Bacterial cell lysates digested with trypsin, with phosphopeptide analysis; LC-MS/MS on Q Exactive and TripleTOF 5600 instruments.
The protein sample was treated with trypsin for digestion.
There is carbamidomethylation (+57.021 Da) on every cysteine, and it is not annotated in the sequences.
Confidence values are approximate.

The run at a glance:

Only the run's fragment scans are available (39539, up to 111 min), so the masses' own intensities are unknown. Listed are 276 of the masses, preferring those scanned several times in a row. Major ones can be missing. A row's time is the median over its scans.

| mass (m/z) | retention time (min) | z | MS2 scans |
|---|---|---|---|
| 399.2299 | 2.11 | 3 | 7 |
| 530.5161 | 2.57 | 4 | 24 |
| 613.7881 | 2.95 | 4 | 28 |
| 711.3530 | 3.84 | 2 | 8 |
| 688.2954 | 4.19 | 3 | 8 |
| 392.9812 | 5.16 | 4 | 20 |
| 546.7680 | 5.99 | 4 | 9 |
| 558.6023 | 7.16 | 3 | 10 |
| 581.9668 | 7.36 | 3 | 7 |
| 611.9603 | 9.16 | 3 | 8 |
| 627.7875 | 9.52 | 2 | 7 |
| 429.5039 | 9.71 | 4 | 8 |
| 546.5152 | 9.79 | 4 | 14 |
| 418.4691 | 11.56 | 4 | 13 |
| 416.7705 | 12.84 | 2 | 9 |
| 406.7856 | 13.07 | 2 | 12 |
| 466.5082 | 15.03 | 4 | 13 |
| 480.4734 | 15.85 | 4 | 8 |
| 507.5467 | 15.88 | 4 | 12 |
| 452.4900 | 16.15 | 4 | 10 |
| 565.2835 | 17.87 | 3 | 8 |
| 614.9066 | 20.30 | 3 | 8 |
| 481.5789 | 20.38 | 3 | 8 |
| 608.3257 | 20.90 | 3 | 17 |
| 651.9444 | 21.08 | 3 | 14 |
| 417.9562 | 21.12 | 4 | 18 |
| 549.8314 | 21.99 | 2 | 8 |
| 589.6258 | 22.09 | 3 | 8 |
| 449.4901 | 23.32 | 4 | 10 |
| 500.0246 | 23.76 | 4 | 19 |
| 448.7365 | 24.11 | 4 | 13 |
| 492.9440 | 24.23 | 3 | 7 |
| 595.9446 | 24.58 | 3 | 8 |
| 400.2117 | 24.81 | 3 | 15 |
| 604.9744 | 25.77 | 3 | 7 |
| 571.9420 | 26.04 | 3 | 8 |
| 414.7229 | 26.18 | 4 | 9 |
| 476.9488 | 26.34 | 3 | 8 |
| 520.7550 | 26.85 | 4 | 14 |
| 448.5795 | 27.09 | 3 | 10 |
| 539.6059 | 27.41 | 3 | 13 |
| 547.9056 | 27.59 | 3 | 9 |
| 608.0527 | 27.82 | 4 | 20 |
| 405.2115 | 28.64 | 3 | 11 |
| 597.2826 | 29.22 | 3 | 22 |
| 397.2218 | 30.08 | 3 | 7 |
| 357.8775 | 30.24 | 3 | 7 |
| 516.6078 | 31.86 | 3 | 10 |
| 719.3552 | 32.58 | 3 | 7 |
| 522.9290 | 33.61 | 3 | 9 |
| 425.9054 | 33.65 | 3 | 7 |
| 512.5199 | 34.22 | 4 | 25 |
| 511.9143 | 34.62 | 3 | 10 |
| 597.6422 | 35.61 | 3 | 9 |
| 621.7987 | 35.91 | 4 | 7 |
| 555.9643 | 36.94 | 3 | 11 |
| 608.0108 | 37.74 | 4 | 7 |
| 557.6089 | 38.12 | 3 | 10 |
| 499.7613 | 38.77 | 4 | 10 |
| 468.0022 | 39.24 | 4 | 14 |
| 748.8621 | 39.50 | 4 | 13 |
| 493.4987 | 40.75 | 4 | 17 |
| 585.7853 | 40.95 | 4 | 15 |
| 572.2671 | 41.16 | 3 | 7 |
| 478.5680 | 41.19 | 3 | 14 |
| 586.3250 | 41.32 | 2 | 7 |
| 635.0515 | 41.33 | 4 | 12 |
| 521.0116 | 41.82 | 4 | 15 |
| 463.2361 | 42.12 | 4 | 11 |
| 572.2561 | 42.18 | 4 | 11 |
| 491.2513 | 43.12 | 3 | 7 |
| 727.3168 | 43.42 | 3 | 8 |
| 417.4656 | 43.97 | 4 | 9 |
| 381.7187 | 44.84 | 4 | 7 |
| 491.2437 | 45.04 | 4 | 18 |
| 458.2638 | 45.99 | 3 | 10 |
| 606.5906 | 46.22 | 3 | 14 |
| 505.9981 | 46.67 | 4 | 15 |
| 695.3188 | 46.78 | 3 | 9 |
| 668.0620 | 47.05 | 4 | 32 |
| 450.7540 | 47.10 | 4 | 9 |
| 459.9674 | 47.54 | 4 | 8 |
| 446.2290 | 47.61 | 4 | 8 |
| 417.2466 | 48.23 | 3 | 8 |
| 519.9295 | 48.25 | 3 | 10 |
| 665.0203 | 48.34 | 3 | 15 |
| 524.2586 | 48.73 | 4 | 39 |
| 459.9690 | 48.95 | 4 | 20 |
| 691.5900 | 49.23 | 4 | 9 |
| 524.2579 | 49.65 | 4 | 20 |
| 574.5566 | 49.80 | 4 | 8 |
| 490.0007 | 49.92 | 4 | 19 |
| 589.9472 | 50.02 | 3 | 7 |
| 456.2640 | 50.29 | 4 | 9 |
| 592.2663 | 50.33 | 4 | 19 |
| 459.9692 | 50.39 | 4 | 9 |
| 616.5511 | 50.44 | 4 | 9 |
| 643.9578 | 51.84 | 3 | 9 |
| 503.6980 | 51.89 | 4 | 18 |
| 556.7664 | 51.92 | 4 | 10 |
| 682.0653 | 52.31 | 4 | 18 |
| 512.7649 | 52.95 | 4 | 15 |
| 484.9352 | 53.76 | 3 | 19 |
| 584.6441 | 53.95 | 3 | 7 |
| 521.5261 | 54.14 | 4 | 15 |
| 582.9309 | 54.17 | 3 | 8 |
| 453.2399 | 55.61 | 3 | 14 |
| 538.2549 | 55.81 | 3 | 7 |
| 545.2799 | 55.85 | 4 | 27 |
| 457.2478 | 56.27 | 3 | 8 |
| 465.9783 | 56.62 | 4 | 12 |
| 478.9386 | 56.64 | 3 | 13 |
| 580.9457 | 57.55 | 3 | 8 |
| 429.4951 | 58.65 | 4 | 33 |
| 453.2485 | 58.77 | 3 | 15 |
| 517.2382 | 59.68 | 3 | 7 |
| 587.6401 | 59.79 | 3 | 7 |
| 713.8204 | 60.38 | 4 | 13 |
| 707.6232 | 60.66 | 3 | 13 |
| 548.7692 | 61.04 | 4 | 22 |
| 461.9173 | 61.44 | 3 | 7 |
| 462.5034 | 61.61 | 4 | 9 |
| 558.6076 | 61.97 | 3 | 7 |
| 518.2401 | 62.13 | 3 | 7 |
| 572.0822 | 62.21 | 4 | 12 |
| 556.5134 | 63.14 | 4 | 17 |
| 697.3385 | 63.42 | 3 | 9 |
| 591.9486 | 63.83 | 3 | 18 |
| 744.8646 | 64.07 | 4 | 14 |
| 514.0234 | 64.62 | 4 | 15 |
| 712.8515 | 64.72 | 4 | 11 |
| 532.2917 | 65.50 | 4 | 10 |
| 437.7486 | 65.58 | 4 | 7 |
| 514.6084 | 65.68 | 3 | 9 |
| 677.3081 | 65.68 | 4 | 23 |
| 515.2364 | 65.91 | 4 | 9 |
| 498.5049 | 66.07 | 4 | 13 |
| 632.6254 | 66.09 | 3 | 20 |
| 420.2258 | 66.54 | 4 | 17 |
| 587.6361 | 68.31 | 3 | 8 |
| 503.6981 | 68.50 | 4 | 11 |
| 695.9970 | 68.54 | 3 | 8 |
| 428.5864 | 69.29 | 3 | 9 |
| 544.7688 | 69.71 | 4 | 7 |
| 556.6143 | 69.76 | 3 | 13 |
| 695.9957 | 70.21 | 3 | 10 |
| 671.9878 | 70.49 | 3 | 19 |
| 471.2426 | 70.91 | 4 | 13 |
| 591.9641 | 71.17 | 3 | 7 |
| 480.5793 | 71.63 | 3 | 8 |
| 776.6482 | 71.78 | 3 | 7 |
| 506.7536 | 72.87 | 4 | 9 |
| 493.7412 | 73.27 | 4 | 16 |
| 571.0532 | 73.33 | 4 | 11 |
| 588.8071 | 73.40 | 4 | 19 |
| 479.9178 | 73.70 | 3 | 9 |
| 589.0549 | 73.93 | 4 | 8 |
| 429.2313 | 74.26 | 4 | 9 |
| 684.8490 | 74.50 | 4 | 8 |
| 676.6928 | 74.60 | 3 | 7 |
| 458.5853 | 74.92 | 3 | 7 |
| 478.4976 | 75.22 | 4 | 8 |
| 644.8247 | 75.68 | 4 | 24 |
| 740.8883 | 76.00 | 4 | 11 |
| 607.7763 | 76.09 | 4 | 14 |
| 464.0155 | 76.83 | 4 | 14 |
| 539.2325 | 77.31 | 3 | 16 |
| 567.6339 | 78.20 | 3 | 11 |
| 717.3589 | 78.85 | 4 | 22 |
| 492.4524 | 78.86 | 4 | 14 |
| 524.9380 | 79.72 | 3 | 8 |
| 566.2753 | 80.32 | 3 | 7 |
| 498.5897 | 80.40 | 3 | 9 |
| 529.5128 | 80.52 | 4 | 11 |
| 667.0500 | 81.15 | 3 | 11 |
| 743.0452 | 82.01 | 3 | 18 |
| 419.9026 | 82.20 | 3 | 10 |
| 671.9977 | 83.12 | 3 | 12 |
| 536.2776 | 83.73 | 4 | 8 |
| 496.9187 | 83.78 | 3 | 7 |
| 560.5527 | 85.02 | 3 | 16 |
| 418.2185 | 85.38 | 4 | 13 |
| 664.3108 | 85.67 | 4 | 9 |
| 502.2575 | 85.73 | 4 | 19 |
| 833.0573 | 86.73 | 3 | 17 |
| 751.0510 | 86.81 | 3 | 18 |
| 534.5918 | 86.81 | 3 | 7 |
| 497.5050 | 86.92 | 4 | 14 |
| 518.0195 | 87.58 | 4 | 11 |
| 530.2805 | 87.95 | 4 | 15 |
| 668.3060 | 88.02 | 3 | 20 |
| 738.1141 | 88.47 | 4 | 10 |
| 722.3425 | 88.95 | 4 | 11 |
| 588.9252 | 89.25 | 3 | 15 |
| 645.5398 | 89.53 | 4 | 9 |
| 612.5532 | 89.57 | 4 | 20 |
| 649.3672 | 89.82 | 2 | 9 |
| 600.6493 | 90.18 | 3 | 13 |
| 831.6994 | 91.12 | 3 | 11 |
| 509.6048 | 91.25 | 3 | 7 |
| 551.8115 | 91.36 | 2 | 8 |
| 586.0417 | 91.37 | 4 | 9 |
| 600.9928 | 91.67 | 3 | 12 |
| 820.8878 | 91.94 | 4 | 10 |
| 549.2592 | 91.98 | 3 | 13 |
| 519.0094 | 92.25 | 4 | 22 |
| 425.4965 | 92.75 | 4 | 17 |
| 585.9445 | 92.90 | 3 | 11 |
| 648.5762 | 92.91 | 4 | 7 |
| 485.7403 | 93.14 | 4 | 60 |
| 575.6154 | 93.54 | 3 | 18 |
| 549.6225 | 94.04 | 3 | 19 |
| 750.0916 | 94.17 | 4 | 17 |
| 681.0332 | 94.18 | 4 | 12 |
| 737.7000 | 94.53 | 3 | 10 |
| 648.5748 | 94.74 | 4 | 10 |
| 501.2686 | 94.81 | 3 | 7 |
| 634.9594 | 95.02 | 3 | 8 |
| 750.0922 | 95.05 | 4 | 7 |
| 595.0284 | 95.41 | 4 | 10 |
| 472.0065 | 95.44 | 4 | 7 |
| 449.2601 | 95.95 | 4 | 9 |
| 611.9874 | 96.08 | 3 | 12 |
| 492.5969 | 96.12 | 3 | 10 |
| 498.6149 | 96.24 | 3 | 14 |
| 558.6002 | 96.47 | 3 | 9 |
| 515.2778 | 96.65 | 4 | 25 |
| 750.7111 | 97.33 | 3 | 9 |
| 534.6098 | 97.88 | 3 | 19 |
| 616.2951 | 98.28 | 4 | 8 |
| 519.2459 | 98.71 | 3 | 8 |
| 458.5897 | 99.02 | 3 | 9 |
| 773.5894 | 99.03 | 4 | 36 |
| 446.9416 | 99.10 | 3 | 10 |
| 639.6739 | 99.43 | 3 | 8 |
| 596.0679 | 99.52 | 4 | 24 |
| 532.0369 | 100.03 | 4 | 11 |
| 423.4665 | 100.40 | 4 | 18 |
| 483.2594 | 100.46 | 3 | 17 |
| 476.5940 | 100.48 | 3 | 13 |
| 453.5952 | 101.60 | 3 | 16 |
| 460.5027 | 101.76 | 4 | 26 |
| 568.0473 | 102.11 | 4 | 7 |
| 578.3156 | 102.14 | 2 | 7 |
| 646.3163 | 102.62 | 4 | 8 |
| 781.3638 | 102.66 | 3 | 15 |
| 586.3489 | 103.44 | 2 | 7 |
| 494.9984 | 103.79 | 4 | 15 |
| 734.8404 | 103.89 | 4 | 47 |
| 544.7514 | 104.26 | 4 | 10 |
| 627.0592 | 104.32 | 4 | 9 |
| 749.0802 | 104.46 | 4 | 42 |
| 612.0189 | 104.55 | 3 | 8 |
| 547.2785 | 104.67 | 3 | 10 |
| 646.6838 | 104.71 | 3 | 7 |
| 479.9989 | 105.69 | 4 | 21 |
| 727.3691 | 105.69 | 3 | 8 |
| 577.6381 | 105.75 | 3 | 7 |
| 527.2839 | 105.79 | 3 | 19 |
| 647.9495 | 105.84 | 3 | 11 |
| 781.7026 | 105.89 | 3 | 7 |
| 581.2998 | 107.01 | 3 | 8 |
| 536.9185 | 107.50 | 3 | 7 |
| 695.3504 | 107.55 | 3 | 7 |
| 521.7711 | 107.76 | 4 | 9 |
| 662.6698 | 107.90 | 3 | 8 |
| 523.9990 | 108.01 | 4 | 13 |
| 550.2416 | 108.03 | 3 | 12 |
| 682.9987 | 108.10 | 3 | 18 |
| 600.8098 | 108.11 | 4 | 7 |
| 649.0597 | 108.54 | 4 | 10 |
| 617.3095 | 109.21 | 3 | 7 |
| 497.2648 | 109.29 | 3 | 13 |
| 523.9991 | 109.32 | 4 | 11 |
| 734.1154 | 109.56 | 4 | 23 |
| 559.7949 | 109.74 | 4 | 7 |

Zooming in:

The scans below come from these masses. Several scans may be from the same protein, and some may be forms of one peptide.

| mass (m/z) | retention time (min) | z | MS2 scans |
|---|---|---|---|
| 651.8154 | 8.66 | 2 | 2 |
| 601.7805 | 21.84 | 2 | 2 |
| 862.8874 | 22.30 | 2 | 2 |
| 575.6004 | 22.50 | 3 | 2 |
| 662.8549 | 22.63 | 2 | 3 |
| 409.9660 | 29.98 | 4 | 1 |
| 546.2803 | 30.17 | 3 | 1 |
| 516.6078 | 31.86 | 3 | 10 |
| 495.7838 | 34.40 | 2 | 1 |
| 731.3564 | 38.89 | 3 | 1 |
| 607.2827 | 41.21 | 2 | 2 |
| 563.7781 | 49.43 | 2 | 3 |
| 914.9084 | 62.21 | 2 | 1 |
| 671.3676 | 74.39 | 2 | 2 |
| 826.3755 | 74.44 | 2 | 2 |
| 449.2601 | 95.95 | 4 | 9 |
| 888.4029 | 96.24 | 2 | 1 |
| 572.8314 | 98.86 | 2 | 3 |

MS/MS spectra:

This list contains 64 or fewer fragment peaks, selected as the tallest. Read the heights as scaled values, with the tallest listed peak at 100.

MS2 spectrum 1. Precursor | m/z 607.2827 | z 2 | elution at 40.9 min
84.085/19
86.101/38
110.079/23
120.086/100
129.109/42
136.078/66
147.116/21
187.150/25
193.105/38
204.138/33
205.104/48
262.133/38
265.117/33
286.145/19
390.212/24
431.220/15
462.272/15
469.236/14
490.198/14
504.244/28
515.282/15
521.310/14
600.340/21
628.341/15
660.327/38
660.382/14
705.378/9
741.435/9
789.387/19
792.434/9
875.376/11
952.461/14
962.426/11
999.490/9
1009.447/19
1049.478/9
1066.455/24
Best candidate: FGGYEGVNWGK
Assignment confidence: very strong
Protein: a variant or close relative of Toxin (F7218_05675, A0A7K1P1H8)
Ion assignments: imm Y 136.078 | y1 147.116 | y2 204.138 | b2 205.104 | y3 390.212 | y4 504.244 | y6 660.327 | y7 789.387 | y8 952.461 | y9 1009.447 | b10-H2O 1049.478 | y10 1066.455

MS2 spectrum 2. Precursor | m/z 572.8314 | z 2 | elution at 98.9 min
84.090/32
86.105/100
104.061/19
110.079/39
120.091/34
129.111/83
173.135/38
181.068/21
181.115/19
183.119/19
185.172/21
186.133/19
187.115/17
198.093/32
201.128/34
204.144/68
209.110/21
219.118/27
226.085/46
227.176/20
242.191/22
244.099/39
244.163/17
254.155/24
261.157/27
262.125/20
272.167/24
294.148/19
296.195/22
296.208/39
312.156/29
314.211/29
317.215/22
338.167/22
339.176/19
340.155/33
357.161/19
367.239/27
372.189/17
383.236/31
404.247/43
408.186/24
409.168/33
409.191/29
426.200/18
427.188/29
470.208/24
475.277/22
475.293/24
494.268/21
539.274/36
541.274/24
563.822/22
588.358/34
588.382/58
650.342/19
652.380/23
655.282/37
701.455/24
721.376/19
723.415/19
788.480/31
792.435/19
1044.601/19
Best candidate: QDLSIIASLGK
Assignment confidence: very strong
Protein: a variant or close relative of Toxin (F7218_05675, A0A7K1P1H8)
Ion assignments: y2-NH3 187.115 | b2-H2O 226.085 | b2 244.099 | int(LSI-H2O) 296.195 | int(LSI) 314.211 | y3 317.215 | b3-H2O 339.176 | b3-NH3 340.155 | y4 404.247 | b4-H2O 426.200 | b4-NH3 427.188 | y5 475.293 | b5-H2O 539.274 | p-H2O^2 563.822 | y6 588.382 | b6-H2O 652.380 | y7 701.455 | b7-H2O 723.415 | y8 788.480

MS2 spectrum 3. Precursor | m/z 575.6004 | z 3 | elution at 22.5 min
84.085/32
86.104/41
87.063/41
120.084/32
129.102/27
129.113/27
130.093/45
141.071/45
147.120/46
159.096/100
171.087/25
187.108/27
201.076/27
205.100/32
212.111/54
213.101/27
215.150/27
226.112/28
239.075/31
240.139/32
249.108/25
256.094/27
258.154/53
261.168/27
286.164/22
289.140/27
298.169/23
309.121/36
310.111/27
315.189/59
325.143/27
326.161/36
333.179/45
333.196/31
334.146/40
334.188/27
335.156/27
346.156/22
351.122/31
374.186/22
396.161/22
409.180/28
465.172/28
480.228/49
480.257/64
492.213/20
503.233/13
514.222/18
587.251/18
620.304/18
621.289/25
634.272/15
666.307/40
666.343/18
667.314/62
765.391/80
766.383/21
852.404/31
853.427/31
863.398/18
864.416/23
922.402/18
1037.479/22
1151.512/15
Best candidate: NASSTPNNSSVWFGEK
Assignment confidence: strong
Protein: a variant or close relative of Toxin (F7218_05675, A0A7K1P1H8)
Ion assignments: imm F 120.084 | y1-H2O 129.102 | b3-NH3 256.094 | y2-H2O 258.154 | y5-NH3^2 325.143 | y3 333.179 | y6-H2O^2 374.186 | y4 480.257 | y5 666.307 | y6 765.391 | y6 isotope 766.383 | y7 852.404 | y8-NH3 922.402

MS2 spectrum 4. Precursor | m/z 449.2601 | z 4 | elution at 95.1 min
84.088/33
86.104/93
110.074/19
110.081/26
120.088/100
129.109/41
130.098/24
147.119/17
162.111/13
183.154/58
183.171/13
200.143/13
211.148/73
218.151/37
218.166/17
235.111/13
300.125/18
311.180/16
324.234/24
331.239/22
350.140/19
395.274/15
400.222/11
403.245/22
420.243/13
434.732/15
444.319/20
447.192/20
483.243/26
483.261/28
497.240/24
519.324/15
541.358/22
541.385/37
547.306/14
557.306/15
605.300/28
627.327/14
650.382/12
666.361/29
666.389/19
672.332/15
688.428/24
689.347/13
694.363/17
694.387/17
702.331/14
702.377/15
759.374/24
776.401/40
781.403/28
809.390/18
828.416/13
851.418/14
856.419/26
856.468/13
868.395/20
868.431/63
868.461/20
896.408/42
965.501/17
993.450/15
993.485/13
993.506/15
Best candidate: PSDFVRPGHIFPLIAK
Assignment confidence: very strong
Protein: 3,4-dihydroxy-2-butanone 4-phosphate synthase (ribB, A0A7K1P0M6)
Ion assignments: imm H 110.074 | y2-H2O 200.143 | y2 218.151 | b3 300.125 | y3 331.239 | b7^2 400.222 | y4 444.319 | b4 447.192 | b9^2 497.240 | y5 541.358 | b11^2 627.327 | y6 688.428 | b6 702.377 | b7-H2O 781.403 | b8 856.419 | a9 965.501 | b9 993.485

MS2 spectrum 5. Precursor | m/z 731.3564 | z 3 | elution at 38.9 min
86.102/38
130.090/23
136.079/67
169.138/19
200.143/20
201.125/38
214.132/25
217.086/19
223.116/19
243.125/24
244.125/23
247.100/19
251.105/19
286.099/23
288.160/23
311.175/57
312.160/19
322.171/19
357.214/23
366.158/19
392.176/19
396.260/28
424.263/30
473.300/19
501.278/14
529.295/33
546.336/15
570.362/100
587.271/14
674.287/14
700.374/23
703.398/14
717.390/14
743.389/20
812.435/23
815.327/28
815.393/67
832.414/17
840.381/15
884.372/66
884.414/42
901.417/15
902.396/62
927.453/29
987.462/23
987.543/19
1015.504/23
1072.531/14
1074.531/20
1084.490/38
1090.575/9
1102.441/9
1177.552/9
Best candidate: RMQLNGDSLSYDNQPVNIK
Assignment confidence: strong
Ion assignments: y1-NH3 130.090 | int(SL) 201.125 | int(SY) 251.105 | b2 288.160 | int(PVN) 311.175 | b5^2 322.171 | y3-NH3 357.214 | int(PVNI) 424.263 | y4 473.300 | b4 529.295 | y5 570.362 | b6 700.374 | y7 812.435 | b7 815.393 | y15^2 832.414 | b8-H2O 884.414 | b16-NH3^2 901.417 | b8 902.396 | y8 927.453 | b9 1015.504 | y9-H2O 1072.531 | b10-H2O 1084.490 | y9 1090.575 | y10 1177.552

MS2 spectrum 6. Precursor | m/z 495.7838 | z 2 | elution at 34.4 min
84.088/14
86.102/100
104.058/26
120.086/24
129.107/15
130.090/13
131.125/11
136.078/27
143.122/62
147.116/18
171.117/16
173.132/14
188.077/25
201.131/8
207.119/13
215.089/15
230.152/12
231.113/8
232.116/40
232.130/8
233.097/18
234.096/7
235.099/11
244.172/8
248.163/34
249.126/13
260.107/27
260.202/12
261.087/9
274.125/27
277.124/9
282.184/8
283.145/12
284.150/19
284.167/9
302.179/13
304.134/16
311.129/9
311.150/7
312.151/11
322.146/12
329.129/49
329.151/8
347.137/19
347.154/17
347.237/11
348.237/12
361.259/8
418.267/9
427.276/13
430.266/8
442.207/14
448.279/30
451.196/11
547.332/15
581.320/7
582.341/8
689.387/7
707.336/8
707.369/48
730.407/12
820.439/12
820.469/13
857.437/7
Best candidate: GLICVSLTK
Assignment confidence: very strong
Protein: 3,4-dihydroxy-2-butanone 4-phosphate synthase (ribB, A0A7K1P0M6)
Ion assignments: y1-H2O 129.107 | y1-NH3 130.090 | a2 143.122 | y1 147.116 | b2 171.117 | y2-H2O 230.152 | y2 248.163 | int(SLT-H2O) 284.167 | int(SLT) 302.179 | int(CVS-H2O) 329.129 | int(CVS) 347.137 | y3 361.259 | y4-H2O 430.266 | y4 448.279 | y5 547.332 | y6-H2O 689.387 | y6 707.369 | y7 820.469

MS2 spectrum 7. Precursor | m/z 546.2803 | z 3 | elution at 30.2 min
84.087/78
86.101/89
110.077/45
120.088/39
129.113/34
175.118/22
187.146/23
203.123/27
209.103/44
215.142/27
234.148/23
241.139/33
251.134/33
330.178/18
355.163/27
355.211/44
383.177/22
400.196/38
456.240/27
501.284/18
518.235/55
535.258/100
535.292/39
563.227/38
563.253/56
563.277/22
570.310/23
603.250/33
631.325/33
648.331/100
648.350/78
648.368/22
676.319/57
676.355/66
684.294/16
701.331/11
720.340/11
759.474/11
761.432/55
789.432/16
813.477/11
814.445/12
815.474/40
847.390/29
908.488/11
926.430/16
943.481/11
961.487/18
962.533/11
Best candidate: REGGYLIFMNTHAK
Assignment confidence: very strong
Protein: 3,4-dihydroxy-2-butanone 4-phosphate synthase (ribB, A0A7K1P0M6)
Ion assignments: a1 129.113 | y3 355.211 | b4-NH3 383.177 | b4 400.196 | y4 456.240 | a5 535.258 | b5 563.253 | y5 570.310 | a6 648.350 | b6 676.355 | y6-NH3 684.294 | y6 701.331 | a7 761.432 | b7 789.432 | y8-H2O 943.481 | y8 961.487

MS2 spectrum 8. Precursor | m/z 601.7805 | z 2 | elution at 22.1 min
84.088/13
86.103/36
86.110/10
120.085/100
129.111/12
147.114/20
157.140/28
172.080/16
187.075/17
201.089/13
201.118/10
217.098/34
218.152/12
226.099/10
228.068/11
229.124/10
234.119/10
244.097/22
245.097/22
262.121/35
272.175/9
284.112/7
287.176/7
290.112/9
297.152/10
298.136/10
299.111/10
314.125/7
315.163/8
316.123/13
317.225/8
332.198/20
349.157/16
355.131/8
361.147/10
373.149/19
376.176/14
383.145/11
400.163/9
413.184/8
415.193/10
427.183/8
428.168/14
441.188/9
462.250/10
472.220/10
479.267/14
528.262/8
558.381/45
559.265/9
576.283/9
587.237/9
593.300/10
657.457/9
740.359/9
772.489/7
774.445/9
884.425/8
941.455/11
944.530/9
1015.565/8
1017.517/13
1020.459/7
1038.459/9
Best candidate: FNGGSFNFNAK
Assignment confidence: very strong
Protein: a variant or close relative of Toxin (F7218_05675, A0A7K1P1H8)
Ion assignments: a1 120.085 | y1 147.114 | y2-NH3 201.118 | y2 218.152 | a2 234.119 | b2-NH3 245.097 | b2 262.121 | y5^2 297.152 | y3-NH3 315.163 | int(NGGS) 316.123 | y3 332.198 | int(SFN) 349.157 | b4 376.176 | y4-NH3 462.250 | y4 479.267 | y10^2 528.262 | y5-NH3 576.283 | y5 593.300 | y6 740.359 | y8 884.425 | y9 941.455 | b10-H2O 1038.459

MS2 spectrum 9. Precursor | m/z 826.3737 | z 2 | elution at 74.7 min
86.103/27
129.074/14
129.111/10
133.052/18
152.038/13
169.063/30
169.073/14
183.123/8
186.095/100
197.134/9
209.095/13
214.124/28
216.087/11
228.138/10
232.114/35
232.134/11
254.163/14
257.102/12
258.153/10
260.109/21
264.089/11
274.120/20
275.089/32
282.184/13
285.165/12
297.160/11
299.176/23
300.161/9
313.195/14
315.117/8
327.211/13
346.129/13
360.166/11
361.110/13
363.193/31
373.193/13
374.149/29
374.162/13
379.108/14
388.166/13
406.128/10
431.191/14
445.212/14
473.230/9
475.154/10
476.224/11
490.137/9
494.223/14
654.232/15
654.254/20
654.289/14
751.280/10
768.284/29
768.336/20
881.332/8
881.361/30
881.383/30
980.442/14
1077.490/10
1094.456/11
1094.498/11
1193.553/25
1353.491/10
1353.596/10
Best candidate: GQICVNVLNCMSEK
Assignment confidence: very strong
Protein: a variant or close relative of Toxin (F7218_05675, A0A7K1P1H8)
Ion assignments: b2-NH3 169.063 | b2 186.095 | y2-H2O 258.153 | b3 299.176 | y3 363.193 | int(ICV) 373.193 | int(CVN) 374.149 | int(CMS) 379.108 | int(LNC) 388.166 | y4-H2O 476.224 | y4 494.223 | y5 654.254 | b6-H2O 654.289 | y6-NH3 751.280 | y6 768.284 | y7 881.383 | y8 980.442 | y9-NH3 1077.490 | y9 1094.498 | y10 1193.553 | y11 1353.596

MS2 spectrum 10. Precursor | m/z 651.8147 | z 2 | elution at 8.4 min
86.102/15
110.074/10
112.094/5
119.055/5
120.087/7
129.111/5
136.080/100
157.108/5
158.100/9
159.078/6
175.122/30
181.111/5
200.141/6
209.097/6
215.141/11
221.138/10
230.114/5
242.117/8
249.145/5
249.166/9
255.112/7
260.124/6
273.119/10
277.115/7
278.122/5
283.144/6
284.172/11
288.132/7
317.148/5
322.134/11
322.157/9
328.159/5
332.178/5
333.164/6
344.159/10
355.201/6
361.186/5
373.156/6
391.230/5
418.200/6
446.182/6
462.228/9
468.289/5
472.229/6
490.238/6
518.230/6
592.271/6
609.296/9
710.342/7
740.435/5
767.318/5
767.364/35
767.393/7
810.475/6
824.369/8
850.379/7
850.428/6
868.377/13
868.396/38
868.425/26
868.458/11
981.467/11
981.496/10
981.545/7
Best candidate: TGYITGTFTADR
Assignment confidence: very strong
Protein: Toxin (F7218_05675, A0A7K1P1H8)
Ion assignments: imm R 129.111 | y1-H2O 157.108 | b2 159.078 | y1 175.122 | int(TGT-H2O) 242.117 | int(TGT) 260.124 | y2-NH3 273.119 | b3 322.134 | y3-NH3 344.159 | y3 361.186 | y4 462.228 | y5-NH3 592.271 | y5 609.296 | y6 710.342 | y7 767.364 | y8-H2O 850.428 | y8 868.425 | y9 981.496

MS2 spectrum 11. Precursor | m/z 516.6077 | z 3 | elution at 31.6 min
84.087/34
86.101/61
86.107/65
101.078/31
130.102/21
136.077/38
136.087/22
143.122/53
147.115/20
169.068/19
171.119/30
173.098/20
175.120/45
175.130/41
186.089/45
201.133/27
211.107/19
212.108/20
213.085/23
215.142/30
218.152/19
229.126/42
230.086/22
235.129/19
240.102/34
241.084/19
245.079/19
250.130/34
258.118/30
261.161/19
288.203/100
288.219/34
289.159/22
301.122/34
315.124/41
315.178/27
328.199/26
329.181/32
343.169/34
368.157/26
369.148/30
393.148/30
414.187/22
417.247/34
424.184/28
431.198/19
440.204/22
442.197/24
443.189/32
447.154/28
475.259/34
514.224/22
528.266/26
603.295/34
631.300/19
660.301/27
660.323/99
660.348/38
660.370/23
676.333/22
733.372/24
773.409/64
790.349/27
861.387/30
Best candidate: AVLDNYVIGQEQAK
Assignment confidence: strong
Protein: ATP-dependent Clp protease ATP-binding subunit ClpX (clpX, Q9ZJL8)
Ion assignments: imm Y 136.077 | a2 143.122 | y1 147.115 | b2 171.119 | y2 218.152 | y4-H2O^2 229.126 | y3-H2O 328.199 | y3-NH3 329.181 | int(LDN) 343.169 | int(DNY) 393.148 | int(GQEQ) 443.189 | y4 475.259 | y5 603.295 | y6 660.323 | b6 676.333 | y7 773.409

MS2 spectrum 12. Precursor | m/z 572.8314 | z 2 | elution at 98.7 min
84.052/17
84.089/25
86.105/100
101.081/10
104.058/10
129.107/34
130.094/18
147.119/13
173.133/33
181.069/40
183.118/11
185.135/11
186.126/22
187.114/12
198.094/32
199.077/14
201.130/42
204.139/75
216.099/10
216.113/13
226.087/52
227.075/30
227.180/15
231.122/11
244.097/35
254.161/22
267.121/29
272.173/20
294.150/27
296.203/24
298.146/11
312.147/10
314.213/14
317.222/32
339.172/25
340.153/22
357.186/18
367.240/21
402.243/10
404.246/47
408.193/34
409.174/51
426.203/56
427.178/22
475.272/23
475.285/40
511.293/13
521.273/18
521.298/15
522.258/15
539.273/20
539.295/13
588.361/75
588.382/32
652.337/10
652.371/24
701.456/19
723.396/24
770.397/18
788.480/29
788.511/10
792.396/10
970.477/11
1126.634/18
Same precursor as scan 2 and at about the same time. The peaks in common include that scan's b2, y3, y4, y5, y7 and y8.
Best candidate: QDLSIIASLGK
Assignment confidence: very strong
Protein: a variant or close relative of Toxin (F7218_05675, A0A7K1P1H8)
Ion assignments: y2-H2O 186.126 | y2-NH3 187.114 | y2 204.139 | a2 216.099 | b2-H2O 226.087 | b2-NH3 227.075 | int(II) 227.180 | b2 244.097 | int(LSI) 314.213 | y3 317.222 | b3-H2O 339.172 | b3-NH3 340.153 | b3 357.186 | y4 404.246 | b4-H2O 426.203 | b4-NH3 427.178 | y5 475.285 | b5-H2O 539.273 | y6 588.361 | b6-H2O 652.371 | y7 701.456 | b7-H2O 723.396 | y8 788.480

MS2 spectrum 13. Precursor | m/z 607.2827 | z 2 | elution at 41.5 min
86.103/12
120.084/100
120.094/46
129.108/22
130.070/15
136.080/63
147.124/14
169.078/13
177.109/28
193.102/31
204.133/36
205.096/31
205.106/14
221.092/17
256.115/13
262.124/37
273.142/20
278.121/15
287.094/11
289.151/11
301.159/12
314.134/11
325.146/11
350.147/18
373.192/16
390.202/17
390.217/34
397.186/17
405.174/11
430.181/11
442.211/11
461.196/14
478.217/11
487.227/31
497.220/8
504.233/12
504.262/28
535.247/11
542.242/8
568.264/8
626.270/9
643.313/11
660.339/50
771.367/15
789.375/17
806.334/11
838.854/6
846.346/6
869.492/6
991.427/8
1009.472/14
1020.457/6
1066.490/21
The same precursor as scan 1. Recurring here: scan 1's y2, y3, y6 and y7.
Best candidate: FGGYEGVNWGK
Assignment confidence: very strong
Protein: a variant or close relative of Toxin (F7218_05675, A0A7K1P1H8)
Ion assignments: a1 120.084 | a2 177.109 | y2 204.133 | b2 205.096 | int(GY) 221.092 | b3 262.124 | y3-NH3 373.192 | y3 390.217 | y4-NH3 487.227 | y4 504.262 | y6-NH3 643.313 | y6 660.339 | y7-H2O 771.367 | y7 789.375 | b8-H2O 806.334 | y9-H2O 991.427 | y9 1009.472 | y10 1066.490

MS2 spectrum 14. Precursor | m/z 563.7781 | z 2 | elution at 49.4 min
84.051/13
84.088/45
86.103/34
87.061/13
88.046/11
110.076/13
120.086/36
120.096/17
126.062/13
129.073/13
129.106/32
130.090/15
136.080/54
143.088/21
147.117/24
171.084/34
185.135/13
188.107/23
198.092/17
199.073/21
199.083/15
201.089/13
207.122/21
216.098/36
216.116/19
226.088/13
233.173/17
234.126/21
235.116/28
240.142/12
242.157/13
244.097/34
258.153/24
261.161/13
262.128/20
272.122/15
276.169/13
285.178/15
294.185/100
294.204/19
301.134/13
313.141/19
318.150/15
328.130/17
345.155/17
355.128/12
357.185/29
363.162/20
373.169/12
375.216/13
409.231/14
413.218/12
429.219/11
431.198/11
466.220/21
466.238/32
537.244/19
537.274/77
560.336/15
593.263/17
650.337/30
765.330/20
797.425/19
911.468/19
Best candidate: NTNFLAGDFK
Assignment confidence: very strong
Protein: Toxin (F7218_05675, A0A7K1P1H8) (or a close relative)
Ion assignments: y1-H2O 129.106 | y1-NH3 130.090 | y1 147.117 | a2 188.107 | b2-H2O 198.092 | b2-NH3 199.073 | b2 216.098 | int(AGD) 244.097 | y2-H2O 276.169 | y2 294.185 | int(LAGD) 357.185 | y4 466.238 | y5 537.274 | y6 650.337 | y7 797.425 | y8 911.468

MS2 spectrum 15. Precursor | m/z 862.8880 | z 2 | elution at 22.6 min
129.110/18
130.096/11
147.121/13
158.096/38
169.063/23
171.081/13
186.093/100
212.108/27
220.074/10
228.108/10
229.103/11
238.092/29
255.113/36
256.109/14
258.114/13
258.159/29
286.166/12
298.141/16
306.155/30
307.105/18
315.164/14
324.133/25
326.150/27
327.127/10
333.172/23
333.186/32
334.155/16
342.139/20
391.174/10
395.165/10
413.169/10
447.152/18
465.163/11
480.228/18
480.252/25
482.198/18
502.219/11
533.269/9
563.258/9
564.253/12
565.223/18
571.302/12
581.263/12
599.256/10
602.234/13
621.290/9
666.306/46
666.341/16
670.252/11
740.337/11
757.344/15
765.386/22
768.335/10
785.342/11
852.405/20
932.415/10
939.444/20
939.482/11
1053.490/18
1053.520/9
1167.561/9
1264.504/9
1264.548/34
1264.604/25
The same neutral mass as scan 3, in a different charge state and at about the same time. Recurring here: that scan's y3, y4, y6 and y7.
Best candidate: NASSTPNNSSVWFGEK
Assignment confidence: very strong
Protein: a variant or close relative of Toxin (F7218_05675, A0A7K1P1H8)
Ion assignments: a2 158.096 | b2-NH3 169.063 | b2 186.093 | b3-H2O 255.113 | y3-H2O 315.164 | int(PNN) 326.150 | y3 333.172 | b4-H2O 342.139 | int(WFG) 391.174 | y4 480.252 | y5 666.341 | y6 765.386 | b8-H2O 768.335 | y7 852.405 | y8 939.444 | y9 1053.490 | y10 1167.561 | y11 1264.604

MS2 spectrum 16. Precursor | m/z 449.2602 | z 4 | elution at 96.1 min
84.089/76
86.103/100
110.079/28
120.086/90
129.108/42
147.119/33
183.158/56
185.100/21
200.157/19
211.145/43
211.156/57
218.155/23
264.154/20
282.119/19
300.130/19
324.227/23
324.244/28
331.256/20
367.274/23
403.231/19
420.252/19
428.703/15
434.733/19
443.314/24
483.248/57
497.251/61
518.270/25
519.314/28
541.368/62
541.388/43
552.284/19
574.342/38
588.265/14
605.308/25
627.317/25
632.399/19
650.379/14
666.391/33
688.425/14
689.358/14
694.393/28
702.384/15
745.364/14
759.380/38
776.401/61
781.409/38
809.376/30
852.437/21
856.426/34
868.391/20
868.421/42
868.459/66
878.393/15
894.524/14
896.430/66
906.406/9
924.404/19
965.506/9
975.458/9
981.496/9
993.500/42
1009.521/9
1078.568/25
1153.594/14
Same precursor as scan 4. Shared peaks include that scan's b6, b8, b9, b9^2, b11^2, y2, y5 and y6.
Best candidate: PSDFVRPGHIFPLIAK
Assignment confidence: moderate
Protein: 3,4-dihydroxy-2-butanone 4-phosphate synthase (ribB, A0A7K1P0M6), if the peptide is right
Ion assignments: y2 218.155 | b3-H2O 282.119 | b3 300.130 | y14^4 403.231 | b8^2 428.703 | b9^2 497.251 | y5 541.368 | b11^2 627.317 | y6 688.425 | b6 702.384 | b7-H2O 781.409 | b8 856.426 | a9 965.506 | b9-H2O 975.458 | b9 993.500

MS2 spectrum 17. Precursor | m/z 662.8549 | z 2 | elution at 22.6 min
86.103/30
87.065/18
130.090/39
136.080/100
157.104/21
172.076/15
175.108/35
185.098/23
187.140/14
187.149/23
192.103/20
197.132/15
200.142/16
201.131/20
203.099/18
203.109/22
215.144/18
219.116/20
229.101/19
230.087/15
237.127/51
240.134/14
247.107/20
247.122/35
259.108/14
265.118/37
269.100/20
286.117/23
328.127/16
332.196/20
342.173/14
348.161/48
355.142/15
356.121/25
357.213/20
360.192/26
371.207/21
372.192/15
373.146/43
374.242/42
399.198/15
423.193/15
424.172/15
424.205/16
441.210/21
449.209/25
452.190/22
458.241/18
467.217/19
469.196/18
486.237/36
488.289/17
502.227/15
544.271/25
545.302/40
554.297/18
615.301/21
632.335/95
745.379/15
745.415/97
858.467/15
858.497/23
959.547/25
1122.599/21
Best candidate: TTYTLLSGNNIK
Assignment confidence: very strong
Protein: a variant or close relative of Toxin (F7218_05675, A0A7K1P1H8)
Ion assignments: y1-NH3 130.090 | a2 175.108 | b2-H2O 185.098 | b2 203.099 | int(GNN) 286.117 | int(NNI) 342.173 | b3-H2O 348.161 | y3-NH3 357.213 | int(LSGN) 372.192 | int(SGNN) 373.146 | y3 374.242 | int(GNNI) 399.198 | b4-H2O 449.209 | b4 467.217 | y4 488.289 | y5 545.302 | y6-NH3 615.301 | y6 632.335 | y7 745.415 | y8 858.497 | y9 959.547 | y10 1122.599

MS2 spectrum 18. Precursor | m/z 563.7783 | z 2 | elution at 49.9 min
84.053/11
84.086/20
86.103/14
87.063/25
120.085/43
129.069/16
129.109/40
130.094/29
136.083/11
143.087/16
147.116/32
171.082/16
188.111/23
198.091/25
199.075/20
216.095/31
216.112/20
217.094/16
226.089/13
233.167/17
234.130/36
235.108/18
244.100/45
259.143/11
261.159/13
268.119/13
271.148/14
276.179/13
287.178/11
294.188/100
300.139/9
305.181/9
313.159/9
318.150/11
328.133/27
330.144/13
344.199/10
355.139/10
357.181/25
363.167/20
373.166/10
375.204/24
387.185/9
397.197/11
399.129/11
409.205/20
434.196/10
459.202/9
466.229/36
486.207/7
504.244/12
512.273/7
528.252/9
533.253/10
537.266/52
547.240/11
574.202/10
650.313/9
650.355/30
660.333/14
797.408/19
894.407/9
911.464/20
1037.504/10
Same precursor as scan 14. The peaks in common include scan 14's b2, y1, y2, y4, y5, y7 and y8.
Best candidate: NTNFLAGDFK
Assignment confidence: very strong
Protein: Toxin (F7218_05675, A0A7K1P1H8) (or a close relative)
Ion assignments: y1 147.116 | b2-H2O 198.091 | b2-NH3 199.075 | b2 216.095 | y2 294.188 | b3 330.144 | int(LAGD) 357.181 | int(TNF) 363.167 | int(NFL) 375.204 | y3 409.205 | b4-H2O 459.202 | y4 466.229 | y5 537.266 | y6 650.355 | y7 797.408 | y8-NH3 894.407 | y8 911.464

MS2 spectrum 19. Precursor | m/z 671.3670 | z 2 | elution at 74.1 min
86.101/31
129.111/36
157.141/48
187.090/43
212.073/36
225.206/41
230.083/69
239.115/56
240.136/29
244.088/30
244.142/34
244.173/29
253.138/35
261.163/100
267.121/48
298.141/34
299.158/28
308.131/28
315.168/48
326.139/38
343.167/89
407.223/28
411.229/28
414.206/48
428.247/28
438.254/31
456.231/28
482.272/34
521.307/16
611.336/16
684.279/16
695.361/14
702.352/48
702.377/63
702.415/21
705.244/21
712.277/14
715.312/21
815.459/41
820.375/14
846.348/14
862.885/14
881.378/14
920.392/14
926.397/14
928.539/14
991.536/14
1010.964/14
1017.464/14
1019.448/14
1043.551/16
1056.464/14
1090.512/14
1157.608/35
Best candidate: ALNDLLGEGVVNK
Assignment confidence: very strong
Protein: a variant or close relative of Toxin (F7218_05675, A0A7K1P1H8)
Ion assignments: int(GEG) 244.088 | y7 702.377 | y8 815.459 | y9 928.539 | y10 1043.551 | y11 1157.608

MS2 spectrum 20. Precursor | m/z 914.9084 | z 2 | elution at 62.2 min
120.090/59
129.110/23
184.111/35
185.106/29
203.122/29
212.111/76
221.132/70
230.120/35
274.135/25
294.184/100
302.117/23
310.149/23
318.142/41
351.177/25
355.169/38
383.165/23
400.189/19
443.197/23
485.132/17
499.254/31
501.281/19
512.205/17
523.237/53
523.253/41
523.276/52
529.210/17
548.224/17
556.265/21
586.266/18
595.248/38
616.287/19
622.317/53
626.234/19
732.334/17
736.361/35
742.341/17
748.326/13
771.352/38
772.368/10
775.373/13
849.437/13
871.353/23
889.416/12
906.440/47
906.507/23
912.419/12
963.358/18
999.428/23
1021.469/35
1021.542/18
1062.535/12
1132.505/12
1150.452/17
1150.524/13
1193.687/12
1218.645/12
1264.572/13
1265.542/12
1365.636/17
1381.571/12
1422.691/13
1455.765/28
Best candidate: GATFSTNENGLDVGGDFK
Assignment confidence: strong
Protein: a variant or close relative of Toxin (F7218_05675, A0A7K1P1H8)
Ion assignments: b3-H2O 212.111 | b3 230.120 | y2 294.184 | int(NGLD) 400.189 | y5 523.253 | y6 622.317 | y9-H2O 889.416 | p-NH3^2 906.440 | y10 1021.469 | y11-H2O 1132.505 | y11 1150.524 | y12 1264.572 | y13 1365.636

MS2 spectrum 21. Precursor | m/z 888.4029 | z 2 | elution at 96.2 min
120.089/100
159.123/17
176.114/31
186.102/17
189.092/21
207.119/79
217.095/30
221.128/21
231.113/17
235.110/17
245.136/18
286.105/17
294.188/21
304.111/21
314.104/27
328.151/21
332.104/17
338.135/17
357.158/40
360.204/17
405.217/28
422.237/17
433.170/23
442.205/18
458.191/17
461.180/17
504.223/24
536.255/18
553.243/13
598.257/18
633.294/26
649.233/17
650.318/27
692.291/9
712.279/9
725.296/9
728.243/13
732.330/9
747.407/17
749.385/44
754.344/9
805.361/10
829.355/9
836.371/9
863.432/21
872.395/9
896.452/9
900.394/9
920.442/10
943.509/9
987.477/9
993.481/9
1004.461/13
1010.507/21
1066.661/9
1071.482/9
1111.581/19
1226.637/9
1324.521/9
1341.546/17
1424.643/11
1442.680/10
Best candidate: VSFTDDTFNVNNQFK
Assignment confidence: very strong
Protein: Toxin (F7218_05675, A0A7K1P1H8)
Ion assignments: y2 294.188 | int(TDD) 332.104 | y3-NH3 405.217 | y3 422.237 | int(NVNN) 442.205 | int(NNQF) 504.223 | y5-NH3 633.294 | y5 650.318 | y6 749.385 | y7 863.432 | y8-NH3 993.481 | y8 1010.507 | y9 1111.581 | y12-H2O 1424.643 | y12 1442.680

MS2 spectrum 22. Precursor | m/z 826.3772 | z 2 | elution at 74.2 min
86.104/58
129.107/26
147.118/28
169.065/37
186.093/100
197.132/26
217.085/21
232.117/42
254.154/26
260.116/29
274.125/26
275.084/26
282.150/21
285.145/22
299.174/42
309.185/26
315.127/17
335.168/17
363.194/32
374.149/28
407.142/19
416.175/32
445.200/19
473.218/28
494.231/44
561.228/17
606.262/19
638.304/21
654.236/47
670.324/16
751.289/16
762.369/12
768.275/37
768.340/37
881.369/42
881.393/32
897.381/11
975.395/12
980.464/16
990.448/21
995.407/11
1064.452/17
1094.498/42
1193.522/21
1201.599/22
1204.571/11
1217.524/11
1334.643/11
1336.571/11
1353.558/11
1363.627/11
Same precursor as scan 9. Recurring here: scan 9's b2, b3, y3, y4, y6, y7, y8 and y9.
Best candidate: GQICVNVLNCMSEK
Assignment confidence: very strong
Protein: a variant or close relative of Toxin (F7218_05675, A0A7K1P1H8)
Ion assignments: y1 147.118 | b2-NH3 169.065 | b2 186.093 | int(SE) 217.085 | int(IC) 274.125 | int(NC) 275.084 | b3-NH3 282.150 | b3 299.174 | y3 363.194 | int(CVN) 374.149 | int(CVNV) 473.218 | y4 494.231 | y5 654.236 | y6-NH3 751.289 | y6 768.275 | y7 881.393 | y8 980.464 | y9 1094.498 | y10 1193.522 | y11-NH3 1336.571 | y11 1353.558

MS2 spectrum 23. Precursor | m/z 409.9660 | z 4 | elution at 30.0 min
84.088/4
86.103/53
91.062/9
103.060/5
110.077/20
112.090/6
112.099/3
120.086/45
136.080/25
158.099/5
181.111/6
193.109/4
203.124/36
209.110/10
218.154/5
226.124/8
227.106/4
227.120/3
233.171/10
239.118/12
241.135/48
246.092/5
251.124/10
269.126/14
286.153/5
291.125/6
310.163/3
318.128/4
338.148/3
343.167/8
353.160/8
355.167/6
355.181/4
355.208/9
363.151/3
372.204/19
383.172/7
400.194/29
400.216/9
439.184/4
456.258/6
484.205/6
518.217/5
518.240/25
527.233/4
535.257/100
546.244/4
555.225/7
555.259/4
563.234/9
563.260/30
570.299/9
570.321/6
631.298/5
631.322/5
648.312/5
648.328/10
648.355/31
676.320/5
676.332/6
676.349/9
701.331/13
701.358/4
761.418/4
The same neutral mass as scan 7, at another charge and at about the same time. The peaks in common include scan 7's b4, b5, b6, y3, y5 and y6.
Best candidate: REGGYLIFMNTHAK
Assignment confidence: very strong
Protein: 3,4-dihydroxy-2-butanone 4-phosphate synthase (ribB, A0A7K1P0M6)
Ion assignments: imm R-NH3 112.090 | y2 218.154 | b2-NH3 269.126 | b2 286.153 | b3 343.167 | y3 355.208 | a4 372.204 | b4-NH3 383.172 | b4 400.194 | y4 456.258 | a5 535.257 | b5-NH3 546.244 | b5 563.260 | y5 570.299 | a6 648.355 | b6 676.349 | y6 701.331

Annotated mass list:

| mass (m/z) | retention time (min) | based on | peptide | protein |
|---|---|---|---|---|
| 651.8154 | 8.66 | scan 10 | TGYITGTFTADR | Toxin (A0A7K1P1H8) |
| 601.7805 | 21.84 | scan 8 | FNGGSFNFNAK | a variant or close relative of Toxin (A0A7K1P1H8) |
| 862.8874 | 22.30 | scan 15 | NASSTPNNSSVWFGEK | a variant or close relative of Toxin (A0A7K1P1H8) |
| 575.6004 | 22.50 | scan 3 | NASSTPNNSSVWFGEK | a variant or close relative of Toxin (A0A7K1P1H8) |
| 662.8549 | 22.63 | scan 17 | TTYTLLSGNNIK | a variant or close relative of Toxin (A0A7K1P1H8) |
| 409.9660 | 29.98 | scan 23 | REGGYLIFMNTHAK | ribB |
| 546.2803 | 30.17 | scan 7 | REGGYLIFMNTHAK | ribB |
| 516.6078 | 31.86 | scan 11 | AVLDNYVIGQEQAK | clpX |
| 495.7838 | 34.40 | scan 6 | GLICVSLTK | ribB |
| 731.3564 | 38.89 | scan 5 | RMQLNGDSLSYDNQPVNIK | - |
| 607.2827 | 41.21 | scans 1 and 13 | FGGYEGVNWGK | a variant or close relative of Toxin (A0A7K1P1H8) |
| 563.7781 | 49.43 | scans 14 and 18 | NTNFLAGDFK | Toxin (A0A7K1P1H8) (or a close relative) |
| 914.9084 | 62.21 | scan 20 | GATFSTNENGLDVGGDFK | a variant or close relative of Toxin (A0A7K1P1H8) |
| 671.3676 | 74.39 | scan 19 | ALNDLLGEGVVNK | a variant or close relative of Toxin (A0A7K1P1H8) |
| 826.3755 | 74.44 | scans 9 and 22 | GQICVNVLNCMSEK | a variant or close relative of Toxin (A0A7K1P1H8) |
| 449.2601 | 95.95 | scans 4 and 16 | PSDFVRPGHIFPLIAK | ribB |
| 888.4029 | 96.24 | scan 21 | VSFTDDTFNVNNQFK | Toxin (A0A7K1P1H8) |
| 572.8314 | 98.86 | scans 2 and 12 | QDLSIIASLGK | a variant or close relative of Toxin (A0A7K1P1H8) |

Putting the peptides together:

- Scans 1, 2, 3, 8, 9, 10, 12, 13, 14, 15, 17, 18, 19, 20, 21 and 22: 11 peptides of Toxin (F7218_05675, A0A7K1P1H8) or of its close relatives.
- Scans 4, 6, 7 and 23: 3 peptides of 3,4-dihydroxy-2-butanone 4-phosphate synthase (ribB, A0A7K1P0M6). These scans cover residues 54-62, 117-132 and 281-294 of its 344 residues. Scan 16 may belong here too.